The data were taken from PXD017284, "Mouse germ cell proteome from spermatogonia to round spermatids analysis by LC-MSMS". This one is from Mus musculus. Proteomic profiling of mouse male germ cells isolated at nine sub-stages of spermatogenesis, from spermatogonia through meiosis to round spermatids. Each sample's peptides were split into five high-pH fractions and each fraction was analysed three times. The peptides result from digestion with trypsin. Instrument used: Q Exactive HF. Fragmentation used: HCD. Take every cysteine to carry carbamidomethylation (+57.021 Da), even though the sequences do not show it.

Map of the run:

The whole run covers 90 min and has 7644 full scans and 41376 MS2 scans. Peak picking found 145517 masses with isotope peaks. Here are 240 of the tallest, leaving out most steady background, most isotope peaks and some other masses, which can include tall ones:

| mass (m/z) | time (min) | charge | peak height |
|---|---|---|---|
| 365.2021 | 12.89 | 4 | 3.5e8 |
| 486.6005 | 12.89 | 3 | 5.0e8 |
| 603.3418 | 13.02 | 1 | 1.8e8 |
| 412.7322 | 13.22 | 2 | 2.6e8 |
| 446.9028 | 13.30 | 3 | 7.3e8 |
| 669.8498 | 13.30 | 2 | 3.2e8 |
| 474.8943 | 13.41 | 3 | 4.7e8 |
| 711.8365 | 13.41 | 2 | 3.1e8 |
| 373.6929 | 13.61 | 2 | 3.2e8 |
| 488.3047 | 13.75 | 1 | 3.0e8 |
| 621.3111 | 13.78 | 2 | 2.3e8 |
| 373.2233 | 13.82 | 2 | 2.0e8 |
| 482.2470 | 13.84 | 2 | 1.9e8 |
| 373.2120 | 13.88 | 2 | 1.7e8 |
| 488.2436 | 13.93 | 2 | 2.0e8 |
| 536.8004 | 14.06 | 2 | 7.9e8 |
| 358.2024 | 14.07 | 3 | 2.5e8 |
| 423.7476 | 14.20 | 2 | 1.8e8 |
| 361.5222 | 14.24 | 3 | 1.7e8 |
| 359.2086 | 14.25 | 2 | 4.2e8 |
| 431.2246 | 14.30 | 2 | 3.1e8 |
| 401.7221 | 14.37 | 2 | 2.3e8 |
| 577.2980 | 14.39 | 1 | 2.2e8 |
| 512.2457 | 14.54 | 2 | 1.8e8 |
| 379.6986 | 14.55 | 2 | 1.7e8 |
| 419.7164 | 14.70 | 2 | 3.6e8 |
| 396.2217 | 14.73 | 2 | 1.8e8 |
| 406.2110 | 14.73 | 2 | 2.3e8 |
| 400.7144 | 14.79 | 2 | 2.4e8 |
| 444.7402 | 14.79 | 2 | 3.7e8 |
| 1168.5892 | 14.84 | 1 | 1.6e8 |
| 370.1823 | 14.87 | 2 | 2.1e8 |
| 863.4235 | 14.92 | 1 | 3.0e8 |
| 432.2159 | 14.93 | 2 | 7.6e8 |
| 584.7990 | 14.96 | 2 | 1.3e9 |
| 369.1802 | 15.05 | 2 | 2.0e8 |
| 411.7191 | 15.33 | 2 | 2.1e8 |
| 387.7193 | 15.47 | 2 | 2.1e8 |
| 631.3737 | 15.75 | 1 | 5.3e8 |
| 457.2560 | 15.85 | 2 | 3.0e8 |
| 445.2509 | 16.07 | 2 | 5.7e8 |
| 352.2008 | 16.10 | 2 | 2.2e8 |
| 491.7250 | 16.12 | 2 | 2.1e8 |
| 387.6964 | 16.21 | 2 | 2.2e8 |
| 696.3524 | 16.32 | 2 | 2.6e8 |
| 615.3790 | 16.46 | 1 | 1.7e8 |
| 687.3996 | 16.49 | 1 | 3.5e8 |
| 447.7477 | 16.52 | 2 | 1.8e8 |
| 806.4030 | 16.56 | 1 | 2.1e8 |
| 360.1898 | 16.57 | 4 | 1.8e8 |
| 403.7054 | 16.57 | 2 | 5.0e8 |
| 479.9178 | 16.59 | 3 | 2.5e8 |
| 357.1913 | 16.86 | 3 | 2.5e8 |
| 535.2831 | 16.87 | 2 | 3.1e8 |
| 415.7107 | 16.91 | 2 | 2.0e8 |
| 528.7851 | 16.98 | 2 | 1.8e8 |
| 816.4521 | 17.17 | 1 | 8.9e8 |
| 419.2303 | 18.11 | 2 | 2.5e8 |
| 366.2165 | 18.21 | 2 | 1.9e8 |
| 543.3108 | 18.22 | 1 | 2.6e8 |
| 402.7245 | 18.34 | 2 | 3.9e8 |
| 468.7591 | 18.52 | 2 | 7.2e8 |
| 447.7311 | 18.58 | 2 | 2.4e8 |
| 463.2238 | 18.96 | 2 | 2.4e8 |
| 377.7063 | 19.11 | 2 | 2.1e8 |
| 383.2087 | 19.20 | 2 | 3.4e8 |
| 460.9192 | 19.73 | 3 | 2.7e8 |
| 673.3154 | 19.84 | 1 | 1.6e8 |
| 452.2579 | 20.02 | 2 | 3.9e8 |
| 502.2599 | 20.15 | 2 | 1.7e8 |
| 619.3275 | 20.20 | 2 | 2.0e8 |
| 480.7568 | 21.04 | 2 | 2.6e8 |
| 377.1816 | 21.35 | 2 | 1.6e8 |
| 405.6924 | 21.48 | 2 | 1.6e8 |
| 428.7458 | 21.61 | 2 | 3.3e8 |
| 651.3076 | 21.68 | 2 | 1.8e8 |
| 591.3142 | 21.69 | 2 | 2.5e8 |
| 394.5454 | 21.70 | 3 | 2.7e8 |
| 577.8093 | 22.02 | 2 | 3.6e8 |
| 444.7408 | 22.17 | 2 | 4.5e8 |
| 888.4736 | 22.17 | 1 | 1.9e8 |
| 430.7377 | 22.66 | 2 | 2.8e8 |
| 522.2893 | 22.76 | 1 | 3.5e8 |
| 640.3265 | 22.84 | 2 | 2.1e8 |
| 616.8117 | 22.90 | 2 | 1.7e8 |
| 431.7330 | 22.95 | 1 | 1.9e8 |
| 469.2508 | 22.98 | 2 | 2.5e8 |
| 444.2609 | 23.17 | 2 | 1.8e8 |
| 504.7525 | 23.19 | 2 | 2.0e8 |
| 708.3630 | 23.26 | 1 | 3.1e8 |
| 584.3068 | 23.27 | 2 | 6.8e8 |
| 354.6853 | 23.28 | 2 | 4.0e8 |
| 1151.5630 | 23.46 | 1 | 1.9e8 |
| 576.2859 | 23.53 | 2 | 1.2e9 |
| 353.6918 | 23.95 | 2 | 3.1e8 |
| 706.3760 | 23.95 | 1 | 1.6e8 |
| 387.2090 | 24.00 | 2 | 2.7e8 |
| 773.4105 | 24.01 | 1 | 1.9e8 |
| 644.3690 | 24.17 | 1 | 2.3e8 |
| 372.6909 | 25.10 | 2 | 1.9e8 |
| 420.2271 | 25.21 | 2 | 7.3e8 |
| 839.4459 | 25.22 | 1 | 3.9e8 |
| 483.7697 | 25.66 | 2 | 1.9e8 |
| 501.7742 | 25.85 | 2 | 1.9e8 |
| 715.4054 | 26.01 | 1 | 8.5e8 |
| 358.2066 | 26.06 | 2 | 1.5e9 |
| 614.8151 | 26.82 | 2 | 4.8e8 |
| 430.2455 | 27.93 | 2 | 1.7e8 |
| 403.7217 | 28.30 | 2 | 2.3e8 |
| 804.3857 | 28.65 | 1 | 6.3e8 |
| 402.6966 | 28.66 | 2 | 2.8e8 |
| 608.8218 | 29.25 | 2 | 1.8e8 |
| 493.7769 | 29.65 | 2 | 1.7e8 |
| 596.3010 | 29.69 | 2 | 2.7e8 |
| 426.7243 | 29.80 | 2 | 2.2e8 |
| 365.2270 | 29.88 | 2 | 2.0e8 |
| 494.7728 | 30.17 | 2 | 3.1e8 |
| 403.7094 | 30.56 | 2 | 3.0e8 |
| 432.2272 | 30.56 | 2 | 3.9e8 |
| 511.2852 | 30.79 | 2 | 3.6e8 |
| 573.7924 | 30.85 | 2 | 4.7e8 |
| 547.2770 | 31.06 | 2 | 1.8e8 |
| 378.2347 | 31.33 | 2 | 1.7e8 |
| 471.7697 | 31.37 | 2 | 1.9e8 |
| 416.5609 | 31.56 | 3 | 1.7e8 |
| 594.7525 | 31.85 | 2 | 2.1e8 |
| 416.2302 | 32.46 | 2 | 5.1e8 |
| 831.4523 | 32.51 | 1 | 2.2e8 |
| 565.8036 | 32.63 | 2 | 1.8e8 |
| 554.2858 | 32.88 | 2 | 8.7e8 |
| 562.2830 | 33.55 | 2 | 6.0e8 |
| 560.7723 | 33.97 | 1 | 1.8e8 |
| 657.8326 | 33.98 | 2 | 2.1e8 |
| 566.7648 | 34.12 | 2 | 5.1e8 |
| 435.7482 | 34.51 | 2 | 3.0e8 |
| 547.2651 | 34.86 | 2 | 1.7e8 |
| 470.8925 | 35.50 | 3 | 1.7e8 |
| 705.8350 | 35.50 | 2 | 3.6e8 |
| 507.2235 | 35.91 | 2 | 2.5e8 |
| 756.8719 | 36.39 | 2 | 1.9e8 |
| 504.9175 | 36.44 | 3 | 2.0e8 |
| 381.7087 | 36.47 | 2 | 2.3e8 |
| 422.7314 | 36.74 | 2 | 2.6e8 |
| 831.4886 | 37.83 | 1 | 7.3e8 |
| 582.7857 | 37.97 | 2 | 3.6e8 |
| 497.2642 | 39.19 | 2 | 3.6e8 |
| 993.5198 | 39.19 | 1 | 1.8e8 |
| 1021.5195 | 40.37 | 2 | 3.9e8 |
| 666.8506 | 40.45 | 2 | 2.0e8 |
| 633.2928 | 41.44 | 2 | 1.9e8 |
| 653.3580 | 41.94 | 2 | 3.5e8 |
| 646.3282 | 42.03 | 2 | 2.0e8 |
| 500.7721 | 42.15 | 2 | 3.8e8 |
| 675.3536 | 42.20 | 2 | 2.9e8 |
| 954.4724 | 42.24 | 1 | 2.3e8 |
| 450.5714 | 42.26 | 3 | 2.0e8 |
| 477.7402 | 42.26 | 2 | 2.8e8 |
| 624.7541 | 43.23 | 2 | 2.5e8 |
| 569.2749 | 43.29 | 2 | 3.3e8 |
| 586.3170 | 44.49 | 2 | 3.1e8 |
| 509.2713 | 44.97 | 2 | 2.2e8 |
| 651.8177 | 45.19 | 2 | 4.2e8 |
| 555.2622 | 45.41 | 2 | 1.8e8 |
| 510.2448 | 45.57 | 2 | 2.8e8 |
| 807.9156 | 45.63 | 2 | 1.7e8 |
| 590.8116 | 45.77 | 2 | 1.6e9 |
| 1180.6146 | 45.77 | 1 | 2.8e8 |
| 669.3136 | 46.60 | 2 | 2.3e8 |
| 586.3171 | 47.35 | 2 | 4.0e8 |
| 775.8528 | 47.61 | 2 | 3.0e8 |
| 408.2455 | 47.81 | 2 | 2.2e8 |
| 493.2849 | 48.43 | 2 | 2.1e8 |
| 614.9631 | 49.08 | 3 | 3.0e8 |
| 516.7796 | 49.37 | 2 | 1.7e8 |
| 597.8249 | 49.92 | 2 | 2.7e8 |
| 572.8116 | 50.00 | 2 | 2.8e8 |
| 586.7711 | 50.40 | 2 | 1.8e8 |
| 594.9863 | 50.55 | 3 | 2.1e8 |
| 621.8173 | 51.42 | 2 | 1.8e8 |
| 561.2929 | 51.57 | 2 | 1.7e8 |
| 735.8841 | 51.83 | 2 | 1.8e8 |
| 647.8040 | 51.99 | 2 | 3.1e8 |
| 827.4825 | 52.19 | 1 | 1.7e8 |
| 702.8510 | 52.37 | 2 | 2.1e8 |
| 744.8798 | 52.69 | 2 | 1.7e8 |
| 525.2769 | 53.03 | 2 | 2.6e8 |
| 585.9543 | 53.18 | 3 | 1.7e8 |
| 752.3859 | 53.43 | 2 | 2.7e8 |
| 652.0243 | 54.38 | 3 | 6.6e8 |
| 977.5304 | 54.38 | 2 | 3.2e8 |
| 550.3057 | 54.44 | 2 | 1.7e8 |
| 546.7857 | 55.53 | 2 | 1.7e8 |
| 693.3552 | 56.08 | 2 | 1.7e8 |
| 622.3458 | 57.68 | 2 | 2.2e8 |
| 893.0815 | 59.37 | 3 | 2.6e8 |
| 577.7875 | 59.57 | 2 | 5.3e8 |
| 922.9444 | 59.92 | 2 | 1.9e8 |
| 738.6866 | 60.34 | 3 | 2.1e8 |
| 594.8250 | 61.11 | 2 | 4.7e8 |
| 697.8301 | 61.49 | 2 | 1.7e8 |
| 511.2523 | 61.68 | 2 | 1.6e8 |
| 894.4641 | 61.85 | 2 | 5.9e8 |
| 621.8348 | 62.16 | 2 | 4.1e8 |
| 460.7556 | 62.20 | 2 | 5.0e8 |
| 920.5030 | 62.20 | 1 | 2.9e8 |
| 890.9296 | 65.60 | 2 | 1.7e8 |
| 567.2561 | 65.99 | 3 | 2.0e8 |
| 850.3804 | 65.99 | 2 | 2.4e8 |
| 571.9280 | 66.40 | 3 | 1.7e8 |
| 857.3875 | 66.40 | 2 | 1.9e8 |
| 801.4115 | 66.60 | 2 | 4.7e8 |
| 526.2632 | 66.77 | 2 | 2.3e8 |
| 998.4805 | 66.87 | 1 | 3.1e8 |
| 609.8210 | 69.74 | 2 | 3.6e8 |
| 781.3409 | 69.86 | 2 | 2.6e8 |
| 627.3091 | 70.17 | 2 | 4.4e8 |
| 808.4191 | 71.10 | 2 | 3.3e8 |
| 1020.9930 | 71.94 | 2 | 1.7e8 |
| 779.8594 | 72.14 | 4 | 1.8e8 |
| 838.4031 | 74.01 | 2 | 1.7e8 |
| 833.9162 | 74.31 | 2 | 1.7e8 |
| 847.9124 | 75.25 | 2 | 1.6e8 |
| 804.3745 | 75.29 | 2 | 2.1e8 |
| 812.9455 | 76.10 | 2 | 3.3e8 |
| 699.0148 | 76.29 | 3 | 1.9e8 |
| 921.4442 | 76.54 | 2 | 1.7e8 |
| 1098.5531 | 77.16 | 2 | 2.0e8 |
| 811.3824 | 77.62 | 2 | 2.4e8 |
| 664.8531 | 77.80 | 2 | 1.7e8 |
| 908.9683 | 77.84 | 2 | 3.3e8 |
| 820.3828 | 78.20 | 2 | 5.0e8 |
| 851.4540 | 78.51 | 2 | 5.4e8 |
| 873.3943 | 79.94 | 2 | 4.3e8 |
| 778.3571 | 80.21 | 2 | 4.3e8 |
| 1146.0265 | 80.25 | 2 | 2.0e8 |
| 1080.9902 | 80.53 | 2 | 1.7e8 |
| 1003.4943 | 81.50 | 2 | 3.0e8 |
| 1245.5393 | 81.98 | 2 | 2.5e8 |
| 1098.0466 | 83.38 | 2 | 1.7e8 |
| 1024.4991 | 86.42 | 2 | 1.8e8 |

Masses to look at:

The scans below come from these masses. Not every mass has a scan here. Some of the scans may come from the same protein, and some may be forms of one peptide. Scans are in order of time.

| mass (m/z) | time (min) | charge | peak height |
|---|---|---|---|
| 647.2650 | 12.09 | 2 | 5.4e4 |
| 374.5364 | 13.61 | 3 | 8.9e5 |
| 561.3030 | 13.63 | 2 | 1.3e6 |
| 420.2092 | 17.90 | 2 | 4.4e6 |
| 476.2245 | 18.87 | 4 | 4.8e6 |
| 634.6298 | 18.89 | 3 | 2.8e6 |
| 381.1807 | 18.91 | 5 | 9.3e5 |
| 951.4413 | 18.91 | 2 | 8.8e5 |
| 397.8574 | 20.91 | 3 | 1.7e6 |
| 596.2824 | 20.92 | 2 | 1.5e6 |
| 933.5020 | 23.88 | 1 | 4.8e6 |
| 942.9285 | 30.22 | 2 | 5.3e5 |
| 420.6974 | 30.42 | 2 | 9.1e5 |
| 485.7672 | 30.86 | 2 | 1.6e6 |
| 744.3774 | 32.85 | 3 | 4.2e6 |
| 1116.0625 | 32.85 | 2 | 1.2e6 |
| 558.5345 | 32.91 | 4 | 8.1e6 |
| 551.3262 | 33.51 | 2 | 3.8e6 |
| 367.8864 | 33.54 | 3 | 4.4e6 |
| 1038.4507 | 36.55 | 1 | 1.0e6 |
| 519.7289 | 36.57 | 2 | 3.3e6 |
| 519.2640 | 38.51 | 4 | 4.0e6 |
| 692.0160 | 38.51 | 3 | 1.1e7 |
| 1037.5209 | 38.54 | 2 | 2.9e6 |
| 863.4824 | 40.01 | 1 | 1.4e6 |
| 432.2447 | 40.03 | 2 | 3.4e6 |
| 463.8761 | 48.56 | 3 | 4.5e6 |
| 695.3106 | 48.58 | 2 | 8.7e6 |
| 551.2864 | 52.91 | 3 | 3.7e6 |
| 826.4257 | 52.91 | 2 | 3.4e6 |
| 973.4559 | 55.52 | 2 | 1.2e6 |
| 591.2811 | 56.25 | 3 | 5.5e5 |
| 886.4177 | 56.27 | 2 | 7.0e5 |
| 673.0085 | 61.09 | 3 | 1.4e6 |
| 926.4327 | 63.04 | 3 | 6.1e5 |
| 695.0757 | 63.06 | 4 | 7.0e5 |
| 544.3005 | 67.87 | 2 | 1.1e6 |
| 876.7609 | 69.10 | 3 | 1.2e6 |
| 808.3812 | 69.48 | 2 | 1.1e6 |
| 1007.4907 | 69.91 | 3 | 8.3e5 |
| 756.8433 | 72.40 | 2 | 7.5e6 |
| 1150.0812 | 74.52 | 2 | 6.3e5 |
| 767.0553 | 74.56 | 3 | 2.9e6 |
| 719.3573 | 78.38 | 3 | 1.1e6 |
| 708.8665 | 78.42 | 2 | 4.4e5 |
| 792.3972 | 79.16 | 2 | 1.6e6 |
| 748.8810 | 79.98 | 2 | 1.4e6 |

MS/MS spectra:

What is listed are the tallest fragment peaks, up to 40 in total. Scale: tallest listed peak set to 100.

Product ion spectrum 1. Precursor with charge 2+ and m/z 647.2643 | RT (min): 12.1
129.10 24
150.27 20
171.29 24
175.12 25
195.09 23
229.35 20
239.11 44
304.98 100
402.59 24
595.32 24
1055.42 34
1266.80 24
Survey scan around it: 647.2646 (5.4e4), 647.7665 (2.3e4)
Ions assigned: 175.12 y1 | 239.11 b2 | 1055.42 y9
Putative peptide: THMSGTCTQDR - about even, 60%; alternatively anything else - about even, 40%

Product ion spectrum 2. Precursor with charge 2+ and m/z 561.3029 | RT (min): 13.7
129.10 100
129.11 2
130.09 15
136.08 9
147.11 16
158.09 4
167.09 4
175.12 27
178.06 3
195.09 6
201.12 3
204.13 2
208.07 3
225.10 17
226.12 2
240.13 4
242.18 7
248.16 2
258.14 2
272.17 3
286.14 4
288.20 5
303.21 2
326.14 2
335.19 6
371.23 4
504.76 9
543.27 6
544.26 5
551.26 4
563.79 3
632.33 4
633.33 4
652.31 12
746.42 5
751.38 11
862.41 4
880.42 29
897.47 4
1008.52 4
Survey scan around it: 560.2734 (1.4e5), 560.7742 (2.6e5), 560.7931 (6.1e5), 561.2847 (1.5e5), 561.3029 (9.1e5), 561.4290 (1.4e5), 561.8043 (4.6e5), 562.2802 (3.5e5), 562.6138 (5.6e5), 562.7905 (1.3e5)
Ions assigned: 129.10 y1-H2O | 130.09 y1-NH3 | 147.11 y1 | 242.18 b2 | 248.16 y2 | 335.19 y3 | 371.23 b3 | 504.76 y9(2+) | 551.26 y5 | 652.31 y6 | 751.38 y7 | 862.41 y8-H2O | 880.42 y8 | 1008.52 y9
Putative peptide: IKEVTTDSTK - almost certain, 99%

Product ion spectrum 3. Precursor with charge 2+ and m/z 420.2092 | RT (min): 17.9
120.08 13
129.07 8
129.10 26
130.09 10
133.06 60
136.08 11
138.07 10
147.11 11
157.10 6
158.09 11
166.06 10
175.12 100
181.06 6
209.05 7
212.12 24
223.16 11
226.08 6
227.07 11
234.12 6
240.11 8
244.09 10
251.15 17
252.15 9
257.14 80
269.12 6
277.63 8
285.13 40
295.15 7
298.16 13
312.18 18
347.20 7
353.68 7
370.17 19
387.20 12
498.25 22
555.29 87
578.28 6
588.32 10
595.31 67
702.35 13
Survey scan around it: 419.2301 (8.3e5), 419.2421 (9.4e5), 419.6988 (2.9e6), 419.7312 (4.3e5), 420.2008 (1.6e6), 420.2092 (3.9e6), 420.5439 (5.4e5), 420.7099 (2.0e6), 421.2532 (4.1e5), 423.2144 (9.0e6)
Ions assigned: 120.08 immonium F | 158.09 y1-NH3 | 175.12 y1 | 257.14 a2 | 285.13 b2 | 370.17 y3-NH3 | 387.20 y3 | 555.29 y5 | 702.35 y6
Putative peptide: HFPAPDR - almost certain, 99%

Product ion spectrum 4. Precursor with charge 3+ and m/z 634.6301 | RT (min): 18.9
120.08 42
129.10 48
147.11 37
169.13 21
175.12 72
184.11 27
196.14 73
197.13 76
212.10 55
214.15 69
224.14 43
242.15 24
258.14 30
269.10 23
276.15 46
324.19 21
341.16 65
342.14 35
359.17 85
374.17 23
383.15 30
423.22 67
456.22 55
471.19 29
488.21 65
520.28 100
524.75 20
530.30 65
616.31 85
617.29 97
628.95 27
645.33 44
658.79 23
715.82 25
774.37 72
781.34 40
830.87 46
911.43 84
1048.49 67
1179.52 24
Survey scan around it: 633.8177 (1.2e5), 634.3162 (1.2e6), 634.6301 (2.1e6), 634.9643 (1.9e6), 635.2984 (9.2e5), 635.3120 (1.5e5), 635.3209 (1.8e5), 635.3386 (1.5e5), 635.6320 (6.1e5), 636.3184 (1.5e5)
Ions assigned: 175.12 y1 | 214.15 a2 | 224.14 b2-H2O | 242.15 b2 | 269.10 internal HM | 324.19 b3-NH3 | 383.15 internal MNH | 456.22 y7(2+) | 524.75 y8(2+) | 530.30 y4 | 628.95 precursor-NH3(3+) | 645.33 y5 | 658.79 y10(2+) | 715.82 y11(2+) | 774.37 y6 | 781.34 y12(2+) | 830.87 y13(2+) | 911.43 y7 | 1048.49 y8 | 1179.52 y9
Putative peptide: QLVMNHMHHEDQQVR - almost certain, 99%

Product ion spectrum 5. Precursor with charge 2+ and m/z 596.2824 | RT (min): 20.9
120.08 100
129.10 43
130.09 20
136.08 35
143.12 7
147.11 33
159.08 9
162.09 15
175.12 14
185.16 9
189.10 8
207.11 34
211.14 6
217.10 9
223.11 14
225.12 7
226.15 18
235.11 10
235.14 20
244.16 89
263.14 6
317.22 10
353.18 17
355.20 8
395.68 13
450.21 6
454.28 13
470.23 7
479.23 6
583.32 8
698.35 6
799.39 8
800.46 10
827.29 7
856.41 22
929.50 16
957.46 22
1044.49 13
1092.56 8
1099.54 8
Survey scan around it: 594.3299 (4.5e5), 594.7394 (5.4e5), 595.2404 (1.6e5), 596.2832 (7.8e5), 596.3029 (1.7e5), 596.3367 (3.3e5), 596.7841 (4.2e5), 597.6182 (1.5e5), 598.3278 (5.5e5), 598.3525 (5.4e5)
Ions assigned: 120.08 immonium F | 129.10 y1-H2O | 130.09 y1-NH3 | 147.11 y1 | 159.08 internal TG | 207.11 a2 | 217.10 b2-H2O | 235.11 b2 | 317.22 y3 | 454.28 y4 | 470.23 y9-H2O(2+) | 479.23 y9(2+) | 583.32 y5 | 698.35 y6 | 799.39 y7 | 856.41 y8 | 957.46 y9 | 1044.49 y10
Putative peptide: FSTGTDEHGLK - almost certain, 99%

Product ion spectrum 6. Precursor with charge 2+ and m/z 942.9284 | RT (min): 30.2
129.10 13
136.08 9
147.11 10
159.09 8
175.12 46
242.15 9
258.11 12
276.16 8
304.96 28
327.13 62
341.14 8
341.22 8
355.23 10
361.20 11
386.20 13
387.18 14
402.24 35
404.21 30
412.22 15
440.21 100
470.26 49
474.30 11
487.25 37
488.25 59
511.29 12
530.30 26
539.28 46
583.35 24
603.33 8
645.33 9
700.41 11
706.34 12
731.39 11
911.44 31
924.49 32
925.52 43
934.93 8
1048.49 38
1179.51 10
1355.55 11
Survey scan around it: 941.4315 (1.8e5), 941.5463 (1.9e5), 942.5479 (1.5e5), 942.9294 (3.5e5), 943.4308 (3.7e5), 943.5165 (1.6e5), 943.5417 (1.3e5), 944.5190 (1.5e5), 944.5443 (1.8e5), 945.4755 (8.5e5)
Against scan 4, this peptide measures about 17.03 Da lighter. Shared peaks include scan 4's y1, y4, y5, y7, y8 and y9.
Ions assigned: 175.12 y1 | 402.24 y3 | 530.30 y4 | 645.33 y5 | 706.34 b6 | 911.44 y7 | 1048.49 y8 | 1179.51 y9 | 1355.55 b11
Putative peptide: (-17.03)-QLVMNHMHHEDQQVR - almost certain, 99%

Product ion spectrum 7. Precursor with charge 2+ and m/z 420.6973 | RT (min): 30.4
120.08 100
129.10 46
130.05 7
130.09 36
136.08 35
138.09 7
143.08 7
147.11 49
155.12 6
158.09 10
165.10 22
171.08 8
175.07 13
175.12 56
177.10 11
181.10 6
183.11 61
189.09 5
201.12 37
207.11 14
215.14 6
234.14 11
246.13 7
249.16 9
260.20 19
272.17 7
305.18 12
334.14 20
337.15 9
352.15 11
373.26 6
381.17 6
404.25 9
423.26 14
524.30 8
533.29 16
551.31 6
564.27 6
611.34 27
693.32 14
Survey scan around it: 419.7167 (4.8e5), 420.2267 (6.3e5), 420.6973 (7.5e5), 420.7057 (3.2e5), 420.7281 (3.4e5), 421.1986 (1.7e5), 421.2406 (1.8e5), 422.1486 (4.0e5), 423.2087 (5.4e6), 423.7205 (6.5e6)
Ions assigned: 120.08 immonium F | 129.10 y1-H2O | 130.09 y1-NH3 | 147.11 y1 | 201.12 y2-NH3 | 305.18 y3 | 533.29 y5 | 693.32 y6
Putative peptide: FCLDSAK - more likely than not, 75%; alternatively anything else - less likely, 25%

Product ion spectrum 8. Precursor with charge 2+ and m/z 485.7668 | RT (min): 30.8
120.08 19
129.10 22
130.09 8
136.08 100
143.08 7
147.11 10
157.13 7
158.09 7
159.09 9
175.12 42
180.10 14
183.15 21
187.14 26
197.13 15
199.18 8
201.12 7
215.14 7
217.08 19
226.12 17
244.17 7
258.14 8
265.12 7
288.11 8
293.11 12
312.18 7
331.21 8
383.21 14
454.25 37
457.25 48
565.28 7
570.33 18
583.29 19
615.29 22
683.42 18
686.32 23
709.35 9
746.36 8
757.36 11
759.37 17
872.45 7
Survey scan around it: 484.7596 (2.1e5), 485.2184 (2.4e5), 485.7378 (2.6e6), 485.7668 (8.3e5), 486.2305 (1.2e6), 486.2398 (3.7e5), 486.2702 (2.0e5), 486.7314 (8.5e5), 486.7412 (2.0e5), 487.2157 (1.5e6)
Ions assigned: 158.09 y1-NH3 | 175.12 y1 | 217.08 b2 | 288.11 b3 | 457.25 y4 | 570.33 y5 | 683.42 y6
Putative peptide: TN(+0.98)ALLPANR - almost certain, 98%

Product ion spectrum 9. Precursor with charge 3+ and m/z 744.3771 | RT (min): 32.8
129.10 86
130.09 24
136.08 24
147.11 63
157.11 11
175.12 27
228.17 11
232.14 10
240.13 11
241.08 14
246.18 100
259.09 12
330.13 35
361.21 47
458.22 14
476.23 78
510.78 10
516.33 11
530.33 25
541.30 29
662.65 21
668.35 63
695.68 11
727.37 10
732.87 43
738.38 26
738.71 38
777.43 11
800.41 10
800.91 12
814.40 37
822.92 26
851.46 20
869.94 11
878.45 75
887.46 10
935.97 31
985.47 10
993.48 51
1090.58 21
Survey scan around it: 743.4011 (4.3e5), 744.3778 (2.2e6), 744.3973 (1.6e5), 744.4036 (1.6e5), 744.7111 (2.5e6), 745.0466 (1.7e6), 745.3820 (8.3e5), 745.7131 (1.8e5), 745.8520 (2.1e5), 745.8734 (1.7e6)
Ions assigned: 129.10 y1-H2O | 130.09 y1-NH3 | 136.08 immonium Y | 147.11 y1 | 228.17 y2-H2O | 246.18 y2 | 330.13 internal N(+0.98)DV | 361.21 y3 | 458.22 y4-H2O | 476.23 y4 | 510.78 b9(2+) | 668.35 b12(2+) | 732.87 b13(2+) | 738.38 precursor-H2O(3+) | 738.71 precursor-NH3(3+) | 777.43 b7-NH3 | 814.40 b14(2+) | 869.94 b15-NH3(2+) | 878.45 b15(2+) | 935.97 b16(2+) | 993.48 b17(2+)
Putative peptide: RSPSRPLPEVTDEYKN(+0.98)DVK - highly likely, 90%

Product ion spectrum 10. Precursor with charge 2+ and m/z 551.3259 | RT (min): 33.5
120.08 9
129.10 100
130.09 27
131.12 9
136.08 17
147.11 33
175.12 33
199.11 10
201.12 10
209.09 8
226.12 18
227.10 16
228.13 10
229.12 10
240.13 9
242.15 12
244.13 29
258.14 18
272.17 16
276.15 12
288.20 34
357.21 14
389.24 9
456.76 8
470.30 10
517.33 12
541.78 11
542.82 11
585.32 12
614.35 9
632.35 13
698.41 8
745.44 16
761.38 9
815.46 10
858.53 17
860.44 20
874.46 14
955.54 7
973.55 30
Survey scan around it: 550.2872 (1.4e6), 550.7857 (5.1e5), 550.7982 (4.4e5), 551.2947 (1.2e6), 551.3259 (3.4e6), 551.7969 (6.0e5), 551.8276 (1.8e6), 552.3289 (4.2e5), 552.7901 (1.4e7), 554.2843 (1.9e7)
Ions assigned: 129.10 y1-H2O | 130.09 y1-NH3 | 147.11 y1 | 201.12 internal DL-CO | 226.12 b2-H2O | 227.10 b2-NH3 | 229.12 internal DL | 244.13 b2 | 258.14 y2-H2O | 276.15 y2 | 357.21 b3 | 389.24 y3 | 470.30 b4 | 517.33 y4 | 542.82 precursor-NH3(2+) | 585.32 b5 | 614.35 y5-H2O | 632.35 y5 | 745.44 y6 | 858.53 y7 | 955.54 b8 | 973.55 y8
Putative peptide: KDLLDKLEK - almost certain, 99%

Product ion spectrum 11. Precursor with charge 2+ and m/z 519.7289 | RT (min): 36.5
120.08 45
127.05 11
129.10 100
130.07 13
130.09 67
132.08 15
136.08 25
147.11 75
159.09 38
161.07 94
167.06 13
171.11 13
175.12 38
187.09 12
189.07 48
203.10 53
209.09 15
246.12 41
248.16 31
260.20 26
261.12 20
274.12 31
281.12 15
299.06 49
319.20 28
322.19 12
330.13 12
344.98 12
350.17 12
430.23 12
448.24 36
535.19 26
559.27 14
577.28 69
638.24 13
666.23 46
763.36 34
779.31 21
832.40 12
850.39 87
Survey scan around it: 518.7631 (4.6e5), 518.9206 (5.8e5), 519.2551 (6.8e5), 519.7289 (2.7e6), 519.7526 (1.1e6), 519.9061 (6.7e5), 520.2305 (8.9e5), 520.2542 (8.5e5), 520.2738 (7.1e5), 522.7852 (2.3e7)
Ions assigned: 129.10 y1-H2O | 130.09 y1-NH3 | 147.11 y1 | 159.09 immonium W | 161.07 a2 | 189.07 b2 | 246.12 internal SW-CO | 248.16 y2 | 274.12 internal SW | 319.20 y3 | 330.13 internal EEA | 430.23 y4-H2O | 448.24 y4 | 559.27 y5-H2O | 577.28 y5 | 763.36 y6 | 850.39 y7
Putative peptide: GMSWEEATK - almost certain, 99%

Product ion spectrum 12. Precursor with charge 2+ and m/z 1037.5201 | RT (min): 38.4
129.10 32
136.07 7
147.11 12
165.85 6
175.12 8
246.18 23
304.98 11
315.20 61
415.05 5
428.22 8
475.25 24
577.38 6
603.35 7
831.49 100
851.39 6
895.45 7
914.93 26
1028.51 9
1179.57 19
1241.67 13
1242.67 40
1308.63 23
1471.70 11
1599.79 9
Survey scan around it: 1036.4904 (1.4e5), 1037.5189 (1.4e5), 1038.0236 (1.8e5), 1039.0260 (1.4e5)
Against scan 9, this peptide measures about 157.08 Da lighter. Recurring here: that scan's y1 and y2. Moved by the same mass, divided by the ion's charge: scan 9's b17(2+) to 914.93 (b16(2+) here).
Ions assigned: 129.10 y1-H2O | 136.07 immonium Y | 147.11 y1 | 246.18 y2 | 428.22 b4 | 475.25 y4 | 895.45 y7 | 914.93 b16(2+) | 1028.51 precursor-H2O(2+) | 1308.63 b12 | 1471.70 b13 | 1599.79 b14
Putative peptide: SPSRPLPEVTDEYKNDVK - highly likely, 90%

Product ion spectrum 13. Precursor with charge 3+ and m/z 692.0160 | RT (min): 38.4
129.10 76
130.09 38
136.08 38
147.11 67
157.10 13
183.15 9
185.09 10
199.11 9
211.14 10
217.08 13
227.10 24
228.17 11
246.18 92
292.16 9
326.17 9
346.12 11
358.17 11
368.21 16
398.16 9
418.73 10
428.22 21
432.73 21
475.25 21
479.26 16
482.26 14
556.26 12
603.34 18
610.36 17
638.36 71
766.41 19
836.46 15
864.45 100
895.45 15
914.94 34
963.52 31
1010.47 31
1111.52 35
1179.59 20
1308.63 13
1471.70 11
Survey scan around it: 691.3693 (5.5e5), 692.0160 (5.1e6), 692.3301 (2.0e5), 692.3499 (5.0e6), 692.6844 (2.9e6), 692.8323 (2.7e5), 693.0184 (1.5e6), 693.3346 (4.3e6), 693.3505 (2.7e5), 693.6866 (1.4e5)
Same neutral mass as scan 12, in a different charge state and at about the same time. The peaks in common include scan 12's b4, b12, b13, b16(2+), y1, y2, y4 and y7.
Ions assigned: 129.10 y1-H2O | 130.09 y1-NH3 | 136.08 immonium Y | 147.11 y1 | 157.10 a2 | 183.15 internal PL-CO | 185.09 b2 | 199.11 internal PE-CO | 211.14 internal PL | 217.08 internal TD | 227.10 internal PE | 228.17 y2-H2O | 246.18 y2 | 292.16 internal YK | 326.17 internal PEV | 346.12 internal TDE | 358.17 internal KND | 368.21 b7(2+) | 428.22 b4 | 432.73 b8(2+) | 475.25 y4 | 482.26 b9(2+) | 556.26 y9(2+) | 603.34 y5 | 610.36 a6 | 638.36 b6 | 766.41 y6 | 836.46 a8 | 864.45 b8 | 895.45 y7 | 914.94 b16(2+) | 963.52 b9 | 1010.47 y8 | 1111.52 y9 | 1179.59 b11 | 1308.63 b12 | 1471.70 b13
Putative peptide: SPSRPLPEVTDEYKNDVK - almost certain, 99%

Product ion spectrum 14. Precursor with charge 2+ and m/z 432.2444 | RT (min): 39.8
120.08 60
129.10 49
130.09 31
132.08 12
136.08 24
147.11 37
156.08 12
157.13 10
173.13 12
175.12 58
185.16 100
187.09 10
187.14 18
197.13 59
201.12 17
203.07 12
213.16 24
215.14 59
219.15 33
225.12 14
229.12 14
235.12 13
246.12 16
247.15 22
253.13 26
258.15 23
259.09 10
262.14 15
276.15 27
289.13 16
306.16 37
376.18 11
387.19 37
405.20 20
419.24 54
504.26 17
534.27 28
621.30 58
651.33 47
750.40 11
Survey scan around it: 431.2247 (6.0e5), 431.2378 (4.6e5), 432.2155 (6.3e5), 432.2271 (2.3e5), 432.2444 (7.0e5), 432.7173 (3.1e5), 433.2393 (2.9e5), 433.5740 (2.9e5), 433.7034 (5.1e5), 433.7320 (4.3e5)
Ions assigned: 120.08 immonium F | 129.10 y1-H2O | 130.09 y1-NH3 | 147.11 y1 | 185.16 a2 | 213.16 b2 | 258.15 y2-H2O | 276.15 y2 | 376.18 internal FVE | 387.19 y3-H2O | 405.20 y3 | 504.26 y4 | 651.33 y5 | 750.40 y6
Putative peptide: LVFVEEK - almost certain, 98%

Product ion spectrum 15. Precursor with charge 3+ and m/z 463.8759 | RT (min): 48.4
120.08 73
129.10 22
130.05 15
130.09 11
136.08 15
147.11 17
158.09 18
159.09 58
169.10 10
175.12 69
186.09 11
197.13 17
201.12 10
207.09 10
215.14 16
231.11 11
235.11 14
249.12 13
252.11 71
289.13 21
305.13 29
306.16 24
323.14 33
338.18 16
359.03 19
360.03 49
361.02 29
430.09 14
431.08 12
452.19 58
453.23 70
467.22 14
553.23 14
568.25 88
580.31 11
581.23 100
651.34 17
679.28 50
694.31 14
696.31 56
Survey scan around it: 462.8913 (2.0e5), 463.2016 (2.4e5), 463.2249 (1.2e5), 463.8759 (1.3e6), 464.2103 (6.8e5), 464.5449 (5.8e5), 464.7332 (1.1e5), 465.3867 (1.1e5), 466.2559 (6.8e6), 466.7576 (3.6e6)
Ions assigned: 120.08 immonium F | 158.09 y1-NH3 | 175.12 y1 | 186.09 internal NA | 252.11 b2 | 289.13 y2-NH3 | 305.13 b3-H2O | 306.16 y2 | 323.14 b3 | 452.19 b4 | 453.23 y3 | 553.23 a5 | 568.25 y4 | 581.23 b5 | 679.28 y5-NH3 | 694.31 b6 | 696.31 y5
Putative peptide: HNAEELQDFMR - almost certain, 99%

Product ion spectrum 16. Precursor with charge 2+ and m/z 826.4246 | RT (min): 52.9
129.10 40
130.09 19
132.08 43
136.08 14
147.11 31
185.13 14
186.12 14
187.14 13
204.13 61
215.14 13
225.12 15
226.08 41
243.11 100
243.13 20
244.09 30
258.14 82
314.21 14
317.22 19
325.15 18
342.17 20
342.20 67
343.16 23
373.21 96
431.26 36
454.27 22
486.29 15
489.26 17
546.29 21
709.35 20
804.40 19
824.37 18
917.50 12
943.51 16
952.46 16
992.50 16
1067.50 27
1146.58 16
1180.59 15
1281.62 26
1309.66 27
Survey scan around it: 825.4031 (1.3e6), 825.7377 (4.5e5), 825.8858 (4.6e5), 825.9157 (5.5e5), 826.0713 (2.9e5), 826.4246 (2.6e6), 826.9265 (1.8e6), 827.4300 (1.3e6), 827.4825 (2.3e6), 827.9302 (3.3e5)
Ions assigned: 129.10 y1-H2O | 130.09 y1-NH3 | 136.08 immonium Y | 147.11 y1 | 186.12 y2-H2O | 204.13 y2 | 258.14 b3 | 317.22 y3 | 343.16 internal N(+0.98)NI | 431.26 y4 | 454.27 b5-H2O | 546.29 y5 | 709.35 y6 | 824.37 y7 | 943.51 b9 | 952.46 y8 | 1067.50 y9 | 1180.59 y10 | 1281.62 y11
Putative peptide: SGILTLDKDYN(+0.98)NIGK - highly likely, 95%

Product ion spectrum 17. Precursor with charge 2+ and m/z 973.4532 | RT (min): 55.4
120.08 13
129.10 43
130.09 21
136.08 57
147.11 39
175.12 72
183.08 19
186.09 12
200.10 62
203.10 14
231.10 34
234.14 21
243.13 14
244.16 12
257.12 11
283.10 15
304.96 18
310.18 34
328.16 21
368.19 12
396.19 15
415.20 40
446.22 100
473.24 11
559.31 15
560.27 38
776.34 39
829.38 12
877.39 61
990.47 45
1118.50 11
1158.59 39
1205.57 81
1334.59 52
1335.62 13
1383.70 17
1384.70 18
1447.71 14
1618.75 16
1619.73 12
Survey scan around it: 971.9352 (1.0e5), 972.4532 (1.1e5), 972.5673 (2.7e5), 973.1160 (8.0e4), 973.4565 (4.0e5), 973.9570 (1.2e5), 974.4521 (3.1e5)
Ions assigned: 129.10 y1-H2O | 130.09 y1-NH3 | 136.08 immonium Y | 147.11 y1 | 183.08 b2-NH3 | 186.09 internal QG | 200.10 b2 | 243.13 internal LE | 257.12 internal QQ | 310.18 y2 | 328.16 b3 | 473.24 y3 | 560.27 y4 | 776.34 y6 | 877.39 y7 | 990.47 y8 | 1205.57 y10 | 1334.59 y11 | 1447.71 y12 | 1618.75 y14 | 1619.73 b15-NH3
Putative peptide: AQQGNLESQLTSESYYK - almost certain, 99%

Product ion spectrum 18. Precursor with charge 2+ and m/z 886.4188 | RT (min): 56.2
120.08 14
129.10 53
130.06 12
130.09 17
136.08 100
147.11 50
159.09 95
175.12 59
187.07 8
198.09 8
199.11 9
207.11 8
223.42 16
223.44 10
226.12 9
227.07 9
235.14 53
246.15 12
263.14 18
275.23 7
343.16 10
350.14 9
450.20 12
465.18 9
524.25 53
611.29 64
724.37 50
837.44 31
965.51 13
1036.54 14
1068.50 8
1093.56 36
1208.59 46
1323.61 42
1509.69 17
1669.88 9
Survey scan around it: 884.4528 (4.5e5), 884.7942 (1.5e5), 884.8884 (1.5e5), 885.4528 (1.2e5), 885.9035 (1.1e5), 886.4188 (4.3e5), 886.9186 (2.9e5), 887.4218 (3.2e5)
Ions assigned: 136.08 immonium Y | 159.09 immonium W | 175.12 y1 | 235.14 a2 | 263.14 b2 | 350.14 internal PHD | 524.25 y4 | 611.29 y5 | 724.37 y6 | 837.44 y7 | 965.51 y8 | 1036.54 y9 | 1093.56 y10 | 1208.59 y11 | 1323.61 y12 | 1509.69 y13
Putative peptide: VYWDN(+0.98)GAQIISPHDR - almost certain, 99%

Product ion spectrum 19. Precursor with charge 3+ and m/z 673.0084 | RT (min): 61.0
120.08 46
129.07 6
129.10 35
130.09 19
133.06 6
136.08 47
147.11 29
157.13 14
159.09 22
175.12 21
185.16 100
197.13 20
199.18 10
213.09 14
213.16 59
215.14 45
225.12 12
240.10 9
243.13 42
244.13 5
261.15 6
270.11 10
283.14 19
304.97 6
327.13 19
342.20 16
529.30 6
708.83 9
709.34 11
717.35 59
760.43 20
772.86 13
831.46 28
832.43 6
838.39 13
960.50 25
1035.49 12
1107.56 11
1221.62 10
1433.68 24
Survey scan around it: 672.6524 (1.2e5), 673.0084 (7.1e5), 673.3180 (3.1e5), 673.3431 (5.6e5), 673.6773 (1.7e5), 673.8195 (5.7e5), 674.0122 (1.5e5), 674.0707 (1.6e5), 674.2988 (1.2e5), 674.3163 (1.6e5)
Ions assigned: 120.08 immonium F | 129.10 y1-H2O | 130.09 y1-NH3 | 147.11 y1 | 185.16 a2 | 213.09 internal PD | 213.16 b2 | 215.14 internal LE-CO | 225.12 internal LE-H2O | 243.13 internal LE | 327.13 internal PDN | 342.20 b3 | 708.83 y12-NH3(2+) | 709.34 y12-NH3(2+)+i | 717.35 y12(2+) | 760.43 y6 | 772.86 y13-H2O(2+) | 831.46 y7 | 960.50 y8 | 1107.56 y9 | 1221.62 y10 | 1433.68 y12
Putative peptide: VLELEPDNFEATNELRK - almost certain, 99%

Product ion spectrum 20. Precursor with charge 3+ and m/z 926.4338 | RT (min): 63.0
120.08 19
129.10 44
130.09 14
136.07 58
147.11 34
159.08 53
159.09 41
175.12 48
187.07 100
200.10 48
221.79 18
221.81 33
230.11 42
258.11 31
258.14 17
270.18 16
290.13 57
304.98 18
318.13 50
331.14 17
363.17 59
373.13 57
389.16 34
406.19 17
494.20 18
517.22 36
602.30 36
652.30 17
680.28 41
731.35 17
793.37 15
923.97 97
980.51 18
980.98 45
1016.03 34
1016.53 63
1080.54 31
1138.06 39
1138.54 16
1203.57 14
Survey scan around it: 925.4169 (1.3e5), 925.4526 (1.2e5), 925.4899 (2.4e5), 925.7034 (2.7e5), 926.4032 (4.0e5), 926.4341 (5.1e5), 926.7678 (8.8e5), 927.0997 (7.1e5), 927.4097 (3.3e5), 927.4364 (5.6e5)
Ions assigned: 159.08 a2 | 175.12 y1 | 187.07 b2 | 230.11 a3 | 258.11 b3 | 318.13 y2-NH3 | 373.13 b4 | 602.30 y5 | 731.35 y6 | 923.97 y16(2+) | 980.51 y17(2+) | 1016.03 y18(2+) | 1016.53 y18(2+)+i | 1080.54 y19(2+)
Putative peptide: DAADMNEALPGERPDTIHLEGLPCR - highly likely, 90%

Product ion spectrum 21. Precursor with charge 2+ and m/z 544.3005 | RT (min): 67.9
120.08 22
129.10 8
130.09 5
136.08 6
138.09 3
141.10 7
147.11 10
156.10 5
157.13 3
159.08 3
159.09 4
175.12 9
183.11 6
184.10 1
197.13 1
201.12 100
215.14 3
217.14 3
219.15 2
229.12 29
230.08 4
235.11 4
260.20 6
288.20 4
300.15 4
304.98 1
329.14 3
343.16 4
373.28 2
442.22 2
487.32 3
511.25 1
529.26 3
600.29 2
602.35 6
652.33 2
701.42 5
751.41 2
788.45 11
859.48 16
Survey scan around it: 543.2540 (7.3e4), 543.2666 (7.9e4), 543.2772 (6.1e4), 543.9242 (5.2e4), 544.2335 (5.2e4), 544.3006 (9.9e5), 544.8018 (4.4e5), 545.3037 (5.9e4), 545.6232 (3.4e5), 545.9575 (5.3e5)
Ions assigned: 175.12 y1 | 197.13 internal TL-H2O | 201.12 a2 | 215.14 internal TL | 229.12 b2 | 288.20 y2 | 859.48 y7
Putative peptide: VEEEIVTLR - about even, 50%; alternatively DIAKTVSPEK - less likely, 5%; alternatively anything else - about even, 45%
More than one peptide fits the precursor and some of the fragments.

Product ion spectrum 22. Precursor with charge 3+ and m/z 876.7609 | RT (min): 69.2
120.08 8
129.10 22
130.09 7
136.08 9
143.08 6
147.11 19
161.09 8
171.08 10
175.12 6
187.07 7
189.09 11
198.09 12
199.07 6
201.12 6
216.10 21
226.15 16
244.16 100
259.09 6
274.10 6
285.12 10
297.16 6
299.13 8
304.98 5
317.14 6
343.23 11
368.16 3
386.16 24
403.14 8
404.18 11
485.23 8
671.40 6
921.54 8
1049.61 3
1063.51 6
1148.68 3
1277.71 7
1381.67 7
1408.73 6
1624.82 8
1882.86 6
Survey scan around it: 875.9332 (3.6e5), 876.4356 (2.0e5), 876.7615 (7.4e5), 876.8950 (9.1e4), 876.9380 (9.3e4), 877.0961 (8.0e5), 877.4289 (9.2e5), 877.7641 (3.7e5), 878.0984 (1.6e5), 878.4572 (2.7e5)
Ions assigned: 129.10 y1-H2O | 130.09 y1-NH3 | 147.11 y1 | 161.09 a2 | 171.08 b2-H2O | 187.07 internal GE | 189.09 b2 | 198.09 internal SQ-H2O | 201.12 internal LS | 216.10 internal SQ | 226.15 y2-H2O | 244.16 y2 | 259.09 internal EE | 274.10 internal SGE | 299.13 b3-H2O | 317.14 b3 | 343.23 y3 | 386.16 b4-H2O | 403.14 internal SGEE | 404.18 b4 | 485.23 b5-H2O | 671.40 y6 | 921.54 y8 | 1049.61 y9 | 1063.51 y19(2+) | 1148.68 y10 | 1277.71 y11 | 1408.73 y12 | 1624.82 y14
Putative peptide: TSQSVSGEEVDTMEVQHLSQIVPK - almost certain, 99%

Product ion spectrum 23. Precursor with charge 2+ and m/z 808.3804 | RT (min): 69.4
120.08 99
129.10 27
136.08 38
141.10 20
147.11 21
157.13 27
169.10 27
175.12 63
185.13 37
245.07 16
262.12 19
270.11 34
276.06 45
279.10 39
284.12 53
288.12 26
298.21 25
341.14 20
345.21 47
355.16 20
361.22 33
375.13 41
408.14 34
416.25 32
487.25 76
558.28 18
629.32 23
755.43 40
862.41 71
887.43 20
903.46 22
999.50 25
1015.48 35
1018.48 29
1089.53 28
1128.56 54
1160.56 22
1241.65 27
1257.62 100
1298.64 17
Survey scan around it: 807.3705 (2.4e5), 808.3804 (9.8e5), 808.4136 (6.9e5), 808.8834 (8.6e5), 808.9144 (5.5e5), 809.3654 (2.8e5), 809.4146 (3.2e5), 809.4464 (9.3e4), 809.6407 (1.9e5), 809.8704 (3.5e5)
Ions assigned: 175.12 y1 | 270.11 b3-H2O | 288.12 b3 | 341.14 b4-H2O | 355.16 internal PAAD | 903.46 y7 | 1018.48 y8 | 1089.53 y9 | 1160.56 y10 | 1257.62 y11
Putative peptide: EGTAPAADLNSLWDR - highly likely, 90%

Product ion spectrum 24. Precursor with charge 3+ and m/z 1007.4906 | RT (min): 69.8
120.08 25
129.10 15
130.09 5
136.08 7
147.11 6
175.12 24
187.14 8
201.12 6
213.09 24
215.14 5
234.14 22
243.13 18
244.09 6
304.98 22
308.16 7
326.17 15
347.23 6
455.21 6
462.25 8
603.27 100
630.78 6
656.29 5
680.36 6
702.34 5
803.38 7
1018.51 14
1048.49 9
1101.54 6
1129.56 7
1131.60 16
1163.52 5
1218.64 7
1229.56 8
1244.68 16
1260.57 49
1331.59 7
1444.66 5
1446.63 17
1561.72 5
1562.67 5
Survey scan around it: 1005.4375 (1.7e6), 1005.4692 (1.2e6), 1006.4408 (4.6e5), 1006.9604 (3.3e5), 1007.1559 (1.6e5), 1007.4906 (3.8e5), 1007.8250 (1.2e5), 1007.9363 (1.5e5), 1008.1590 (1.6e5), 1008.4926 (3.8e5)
Ions assigned: 120.08 immonium F | 175.12 y1 | 201.12 internal TV | 213.09 internal PD | 215.14 internal IE-CO | 243.13 internal IE | 308.16 internal VPE-H2O | 326.17 internal VPE | 603.27 y5 | 630.78 y12(2+) | 702.34 y6 | 803.38 y7 | 1018.51 b9 | 1048.49 y10 | 1131.60 b10 | 1163.52 y11 | 1244.68 b11 | 1260.57 y12 | 1331.59 y13 | 1446.63 y14
Putative peptide: KVFIEETGNLIETVDAPDSSATVPESDR selected as M+1 - highly likely, 90%

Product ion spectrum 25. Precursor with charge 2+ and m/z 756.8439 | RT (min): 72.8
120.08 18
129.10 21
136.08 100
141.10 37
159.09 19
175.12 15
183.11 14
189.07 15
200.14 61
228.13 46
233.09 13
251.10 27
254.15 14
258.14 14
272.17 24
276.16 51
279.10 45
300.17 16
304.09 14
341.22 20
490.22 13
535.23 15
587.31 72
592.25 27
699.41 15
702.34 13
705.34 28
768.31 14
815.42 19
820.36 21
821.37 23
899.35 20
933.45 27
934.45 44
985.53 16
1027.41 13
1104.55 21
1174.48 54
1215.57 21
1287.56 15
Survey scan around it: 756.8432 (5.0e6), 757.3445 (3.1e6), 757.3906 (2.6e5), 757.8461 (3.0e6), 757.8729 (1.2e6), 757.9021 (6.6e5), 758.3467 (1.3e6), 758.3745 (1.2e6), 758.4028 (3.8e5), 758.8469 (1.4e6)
Ions assigned: 129.10 y1-H2O | 136.08 immonium Y | 251.10 a2 | 258.14 y2-H2O | 279.10 b2 | 304.09 internal DMG | 535.23 y5 | 592.25 y6 | 705.34 y7 | 820.36 y8 | 933.45 y9
Putative peptide: YDMGILDLGSGDEK - highly likely, 90%

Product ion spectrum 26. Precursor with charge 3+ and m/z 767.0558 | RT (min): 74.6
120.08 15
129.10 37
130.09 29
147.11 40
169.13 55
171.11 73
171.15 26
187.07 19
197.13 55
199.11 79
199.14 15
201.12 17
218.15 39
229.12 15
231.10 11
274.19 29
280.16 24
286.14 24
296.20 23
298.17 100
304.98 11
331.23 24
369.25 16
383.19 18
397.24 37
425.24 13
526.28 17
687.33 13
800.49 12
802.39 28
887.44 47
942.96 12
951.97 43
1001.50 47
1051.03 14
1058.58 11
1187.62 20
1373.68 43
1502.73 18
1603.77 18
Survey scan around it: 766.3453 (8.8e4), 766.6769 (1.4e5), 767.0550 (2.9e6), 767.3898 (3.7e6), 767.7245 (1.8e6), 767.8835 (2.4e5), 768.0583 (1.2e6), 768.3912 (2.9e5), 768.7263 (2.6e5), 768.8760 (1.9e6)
Ions assigned: 129.10 y1-H2O | 130.09 y1-NH3 | 147.11 y1 | 169.13 internal PV-CO | 171.11 a2 | 171.15 internal VV-CO | 187.07 internal EG | 197.13 internal PV | 199.11 b2 | 199.14 internal VV | 201.12 y2-NH3 | 218.15 y2 | 229.12 internal VE | 231.10 internal TE | 280.16 b3-H2O | 286.14 internal VEG | 296.20 internal PVV | 298.17 b3 | 331.23 y3 | 369.25 a4 | 397.24 b4 | 425.24 internal PVVE | 526.28 b5 | 800.49 y7 | 802.39 y14(2+) | 887.44 y16(2+) | 942.96 y17-H2O(2+) | 951.97 y17(2+) | 1001.50 y18(2+) | 1051.03 y19(2+) | 1058.58 y9 | 1187.62 y10 | 1373.68 y12 | 1502.73 y13 | 1603.77 y14
Putative peptide: TPVVEGLTEGEEEELRAELAK - almost certain, 99%

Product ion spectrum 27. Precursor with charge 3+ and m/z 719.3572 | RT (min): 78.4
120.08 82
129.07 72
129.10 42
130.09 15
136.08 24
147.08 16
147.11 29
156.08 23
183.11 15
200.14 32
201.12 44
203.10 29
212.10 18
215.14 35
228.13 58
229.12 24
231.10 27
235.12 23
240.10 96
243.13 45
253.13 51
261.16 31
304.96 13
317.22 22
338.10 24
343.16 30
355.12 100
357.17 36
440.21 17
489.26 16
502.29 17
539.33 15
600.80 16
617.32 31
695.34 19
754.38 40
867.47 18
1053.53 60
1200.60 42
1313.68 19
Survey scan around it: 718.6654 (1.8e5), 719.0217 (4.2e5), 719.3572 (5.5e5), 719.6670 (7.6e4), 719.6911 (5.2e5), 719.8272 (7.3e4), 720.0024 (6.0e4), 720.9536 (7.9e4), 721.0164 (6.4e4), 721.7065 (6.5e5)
Ions assigned: 120.08 immonium F | 129.10 y1-H2O | 130.09 y1-NH3 | 147.11 y1 | 200.14 internal LN-CO | 201.12 internal DL-CO | 215.14 internal LE-CO | 228.13 internal LN | 229.12 internal DL | 240.10 b2-H2O | 243.13 internal LE | 261.16 y2 | 343.16 internal DLN | 355.12 b3-H2O | 357.17 internal QDL | 502.29 y4 | 600.80 y10(2+) | 617.32 y5 | 695.34 b6-H2O | 754.38 y6 | 867.47 y7 | 1053.53 y9 | 1200.60 y10 | 1313.68 y11
Putative peptide: EQDLNLELFGEIHDLQNK selected as M+1 - almost certain, 99%

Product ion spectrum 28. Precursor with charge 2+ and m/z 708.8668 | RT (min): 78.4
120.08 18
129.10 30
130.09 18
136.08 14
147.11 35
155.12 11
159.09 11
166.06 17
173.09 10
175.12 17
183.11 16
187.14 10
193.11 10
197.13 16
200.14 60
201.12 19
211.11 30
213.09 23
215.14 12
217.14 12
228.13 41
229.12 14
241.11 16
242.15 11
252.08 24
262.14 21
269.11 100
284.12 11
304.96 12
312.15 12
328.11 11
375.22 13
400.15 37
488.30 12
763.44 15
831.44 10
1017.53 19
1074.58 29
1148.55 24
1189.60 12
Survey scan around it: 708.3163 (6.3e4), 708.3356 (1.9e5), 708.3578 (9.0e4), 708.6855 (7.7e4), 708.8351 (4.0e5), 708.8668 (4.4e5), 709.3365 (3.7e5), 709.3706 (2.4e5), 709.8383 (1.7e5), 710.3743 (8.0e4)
Ions assigned: 120.08 immonium F | 129.10 y1-H2O | 130.09 y1-NH3 | 147.11 y1 | 200.14 a2 | 211.11 b2-NH3 | 228.13 b2 | 312.15 internal PDV | 328.11 internal DPD | 763.44 y6 | 1074.58 y9 | 1189.60 y10
Putative peptide: NLDPDVFN(+0.98)QIIK - more likely than not, 70%; alternatively anything else - less likely, 30%

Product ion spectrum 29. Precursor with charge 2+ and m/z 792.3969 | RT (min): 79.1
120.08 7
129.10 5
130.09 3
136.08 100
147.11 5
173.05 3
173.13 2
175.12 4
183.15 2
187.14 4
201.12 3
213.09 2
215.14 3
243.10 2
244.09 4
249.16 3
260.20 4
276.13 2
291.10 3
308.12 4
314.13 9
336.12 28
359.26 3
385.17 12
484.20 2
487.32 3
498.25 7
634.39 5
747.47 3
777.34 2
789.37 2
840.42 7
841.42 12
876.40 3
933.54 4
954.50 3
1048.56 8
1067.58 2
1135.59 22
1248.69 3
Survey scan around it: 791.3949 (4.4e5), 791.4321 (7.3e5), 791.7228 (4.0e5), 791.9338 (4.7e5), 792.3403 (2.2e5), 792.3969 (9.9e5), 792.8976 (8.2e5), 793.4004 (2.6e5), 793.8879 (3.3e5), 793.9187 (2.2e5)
Ions assigned: 120.08 immonium F | 129.10 y1-H2O | 130.09 y1-NH3 | 136.08 immonium Y | 147.11 y1 | 173.05 b2 | 173.13 internal IS-CO | 201.12 internal IS | 260.20 y2 | 276.13 internal FQ | 308.12 a3 | 336.12 b3 | 359.26 y3 | 487.32 y4 | 634.39 y5 | 747.47 y6 | 933.54 y8 | 1048.56 y9 | 1135.59 y10 | 1248.69 y11
Putative peptide: DGYISN(+0.98)GELFQVLK - almost certain, 99%

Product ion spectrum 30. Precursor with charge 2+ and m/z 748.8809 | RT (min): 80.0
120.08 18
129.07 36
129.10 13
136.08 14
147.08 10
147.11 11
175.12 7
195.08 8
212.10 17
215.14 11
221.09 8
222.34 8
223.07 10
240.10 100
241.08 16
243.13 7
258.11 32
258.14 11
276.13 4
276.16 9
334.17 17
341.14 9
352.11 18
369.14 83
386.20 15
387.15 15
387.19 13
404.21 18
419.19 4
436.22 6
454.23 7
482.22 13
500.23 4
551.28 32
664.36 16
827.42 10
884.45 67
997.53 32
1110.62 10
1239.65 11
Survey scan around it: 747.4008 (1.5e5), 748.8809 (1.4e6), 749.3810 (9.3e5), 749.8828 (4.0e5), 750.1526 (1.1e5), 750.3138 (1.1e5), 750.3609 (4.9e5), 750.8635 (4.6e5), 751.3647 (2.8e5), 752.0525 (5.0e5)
Ions assigned: 120.08 immonium F | 129.10 y1-H2O | 136.08 immonium Y | 147.11 y1 | 215.14 internal EL-CO | 221.09 internal GY | 240.10 b2-H2O | 241.08 b2-NH3 | 243.13 internal EL | 258.11 b2 | 258.14 y2-H2O | 276.16 y2 | 334.17 internal LGY | 369.14 b3-H2O | 386.20 y3-H2O | 387.15 b3 | 387.19 y3-NH3 | 404.21 y3 | 482.22 b4-H2O | 500.23 b4 | 551.28 y4 | 664.36 y5 | 827.42 y6 | 884.45 y7 | 997.53 y8 | 1110.62 y9 | 1239.65 y10
Putative peptide: EQELLGYLFQEK - almost certain, 99%

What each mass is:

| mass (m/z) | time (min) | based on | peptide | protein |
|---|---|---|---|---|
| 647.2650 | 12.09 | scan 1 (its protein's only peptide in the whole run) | THMSGTCTQDR (uncertain) | Zcchc3, if the peptide is right (rests on one peptide) |
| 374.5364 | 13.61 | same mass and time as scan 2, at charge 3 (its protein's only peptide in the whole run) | IKEVTTDSTK | Cdk5rap2 (rests on one peptide) |
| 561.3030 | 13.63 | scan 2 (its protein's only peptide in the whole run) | IKEVTTDSTK | Cdk5rap2 (rests on one peptide) |
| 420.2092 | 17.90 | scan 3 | HFPAPDR | Sbno1 |
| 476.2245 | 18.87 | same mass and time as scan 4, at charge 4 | QLVMNHMHHEDQQVR | Atp6v1h |
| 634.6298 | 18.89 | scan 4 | QLVMNHMHHEDQQVR | Atp6v1h |
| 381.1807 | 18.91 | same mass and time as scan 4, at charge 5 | QLVMNHMHHEDQQVR | Atp6v1h |
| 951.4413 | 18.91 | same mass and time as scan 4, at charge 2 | QLVMNHMHHEDQQVR | Atp6v1h |
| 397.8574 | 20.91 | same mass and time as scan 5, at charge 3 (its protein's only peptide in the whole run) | FSTGTDEHGLK | Mars2 (rests on one peptide) |
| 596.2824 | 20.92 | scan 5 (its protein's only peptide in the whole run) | FSTGTDEHGLK | Mars2 (rests on one peptide) |
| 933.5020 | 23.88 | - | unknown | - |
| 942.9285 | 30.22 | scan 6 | (-17.03)-QLVMNHMHHEDQQVR | Atp6v1h |
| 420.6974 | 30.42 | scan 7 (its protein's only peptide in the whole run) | FCLDSAK (uncertain) | Fam193b, if the peptide is right (rests on one peptide) |
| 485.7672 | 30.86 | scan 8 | TN(+0.98)ALLPANR | Rpap3 |
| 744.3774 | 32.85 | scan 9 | RSPSRPLPEVTDEYKN(+0.98)DVK | Ssb |
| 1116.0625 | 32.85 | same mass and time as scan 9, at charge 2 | RSPSRPLPEVTDEYKN(+0.98)DVK | Ssb |
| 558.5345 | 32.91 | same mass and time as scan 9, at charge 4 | RSPSRPLPEVTDEYKN(+0.98)DVK | Ssb |
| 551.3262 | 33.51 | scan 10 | KDLLDKLEK | Sbno1 |
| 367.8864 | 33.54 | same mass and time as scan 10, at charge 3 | KDLLDKLEK | Sbno1 |
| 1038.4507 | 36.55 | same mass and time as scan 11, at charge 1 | GMSWEEATK | Sbno1 |
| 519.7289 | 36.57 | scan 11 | GMSWEEATK | Sbno1 |
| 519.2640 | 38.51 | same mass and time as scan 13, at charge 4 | SPSRPLPEVTDEYKNDVK | Ssb |
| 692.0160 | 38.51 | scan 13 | SPSRPLPEVTDEYKNDVK | Ssb |
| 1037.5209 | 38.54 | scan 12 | SPSRPLPEVTDEYKNDVK | Ssb |
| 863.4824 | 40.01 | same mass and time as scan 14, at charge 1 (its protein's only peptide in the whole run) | LVFVEEK | Senp8 (rests on one peptide) |
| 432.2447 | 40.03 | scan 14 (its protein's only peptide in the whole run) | LVFVEEK | Senp8 (rests on one peptide) |
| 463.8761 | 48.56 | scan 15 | HNAEELQDFMR | Rpap3 |
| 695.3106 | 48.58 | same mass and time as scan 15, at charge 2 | HNAEELQDFMR | Rpap3 |
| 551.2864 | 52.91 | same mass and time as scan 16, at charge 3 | SGILTLDKDYN(+0.98)NIGK | Sbno1 |
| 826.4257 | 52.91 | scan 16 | SGILTLDKDYN(+0.98)NIGK | Sbno1 |
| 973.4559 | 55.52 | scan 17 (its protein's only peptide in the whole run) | AQQGNLESQLTSESYYK | Thap12 (rests on one peptide) |
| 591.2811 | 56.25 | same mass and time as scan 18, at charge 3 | VYWDN(+0.98)GAQIISPHDR | Pgm2 |
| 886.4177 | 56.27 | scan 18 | VYWDN(+0.98)GAQIISPHDR | Pgm2 |
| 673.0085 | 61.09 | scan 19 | VLELEPDNFEATNELRK | Rpap3 |
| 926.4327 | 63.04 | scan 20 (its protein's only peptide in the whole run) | DAADMNEALPGERPDTIHLEGLPCR | Akap17a (rests on one peptide) |
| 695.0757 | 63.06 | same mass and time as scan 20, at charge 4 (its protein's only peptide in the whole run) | DAADMNEALPGERPDTIHLEGLPCR | Akap17a (rests on one peptide) |
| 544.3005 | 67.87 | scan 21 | VEEEIVTLR (only a guess) | Tpd52l2, if the peptide is right |
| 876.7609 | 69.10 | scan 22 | TSQSVSGEEVDTMEVQHLSQIVPK | Atp2c1 |
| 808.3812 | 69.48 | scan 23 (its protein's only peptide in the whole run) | EGTAPAADLNSLWDR | Trmt44 (rests on one peptide) |
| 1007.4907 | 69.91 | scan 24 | KVFIEETGNLIETVDAPDSSATVPESDR selected as M+1 | Rpap3 |
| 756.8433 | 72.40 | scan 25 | YDMGILDLGSGDEK | Sbno1 |
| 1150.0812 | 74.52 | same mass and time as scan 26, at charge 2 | TPVVEGLTEGEEEELRAELAK | Tpd52l2 |
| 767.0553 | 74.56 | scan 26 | TPVVEGLTEGEEEELRAELAK | Tpd52l2 |
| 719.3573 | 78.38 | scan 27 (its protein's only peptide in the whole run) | EQDLNLELFGEIHDLQNK selected as M+1 | Cdk5rap2 (rests on one peptide) |
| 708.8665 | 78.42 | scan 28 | NLDPDVFN(+0.98)QIIK (uncertain) | Rpap3, if the peptide is right |
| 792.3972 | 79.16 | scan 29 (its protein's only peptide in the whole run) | DGYISN(+0.98)GELFQVLK | Ppp3r1 (rests on one peptide) |
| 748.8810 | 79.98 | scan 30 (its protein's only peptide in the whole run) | EQELLGYLFQEK | Anln (rests on one peptide) |

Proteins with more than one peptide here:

- Scans 2 and 27: 2 peptides of CDK5 regulatory subunit-associated protein 2 (Cdk5rap2, Q8K389). These scans cover residues 336-345 and 1221-1238 of its 1822 residues.
- Scans 3, 10, 11, 16 and 25: 5 peptides of Protein strawberry notch homolog 1 (Sbno1, Q689Z5). These scans cover residues 666-672, 853-861, 1088-1102, 1139-1152 and 1182-1190 of its 1390 residues.
- Scans 8, 15, 19 and 24: 4 peptides of RNA polymerase II-associated protein 3 (Rpap3, Q9D706). These scans cover residues 16-26, 228-244, 316-324 and 435-462 of its 660 residues. Scan 28 may belong here too.
- Scans 9, 12 and 13: 2 peptides of Lupus La protein homolog (Ssb, P32067). These scans cover residues 91-109 of its 415 residues.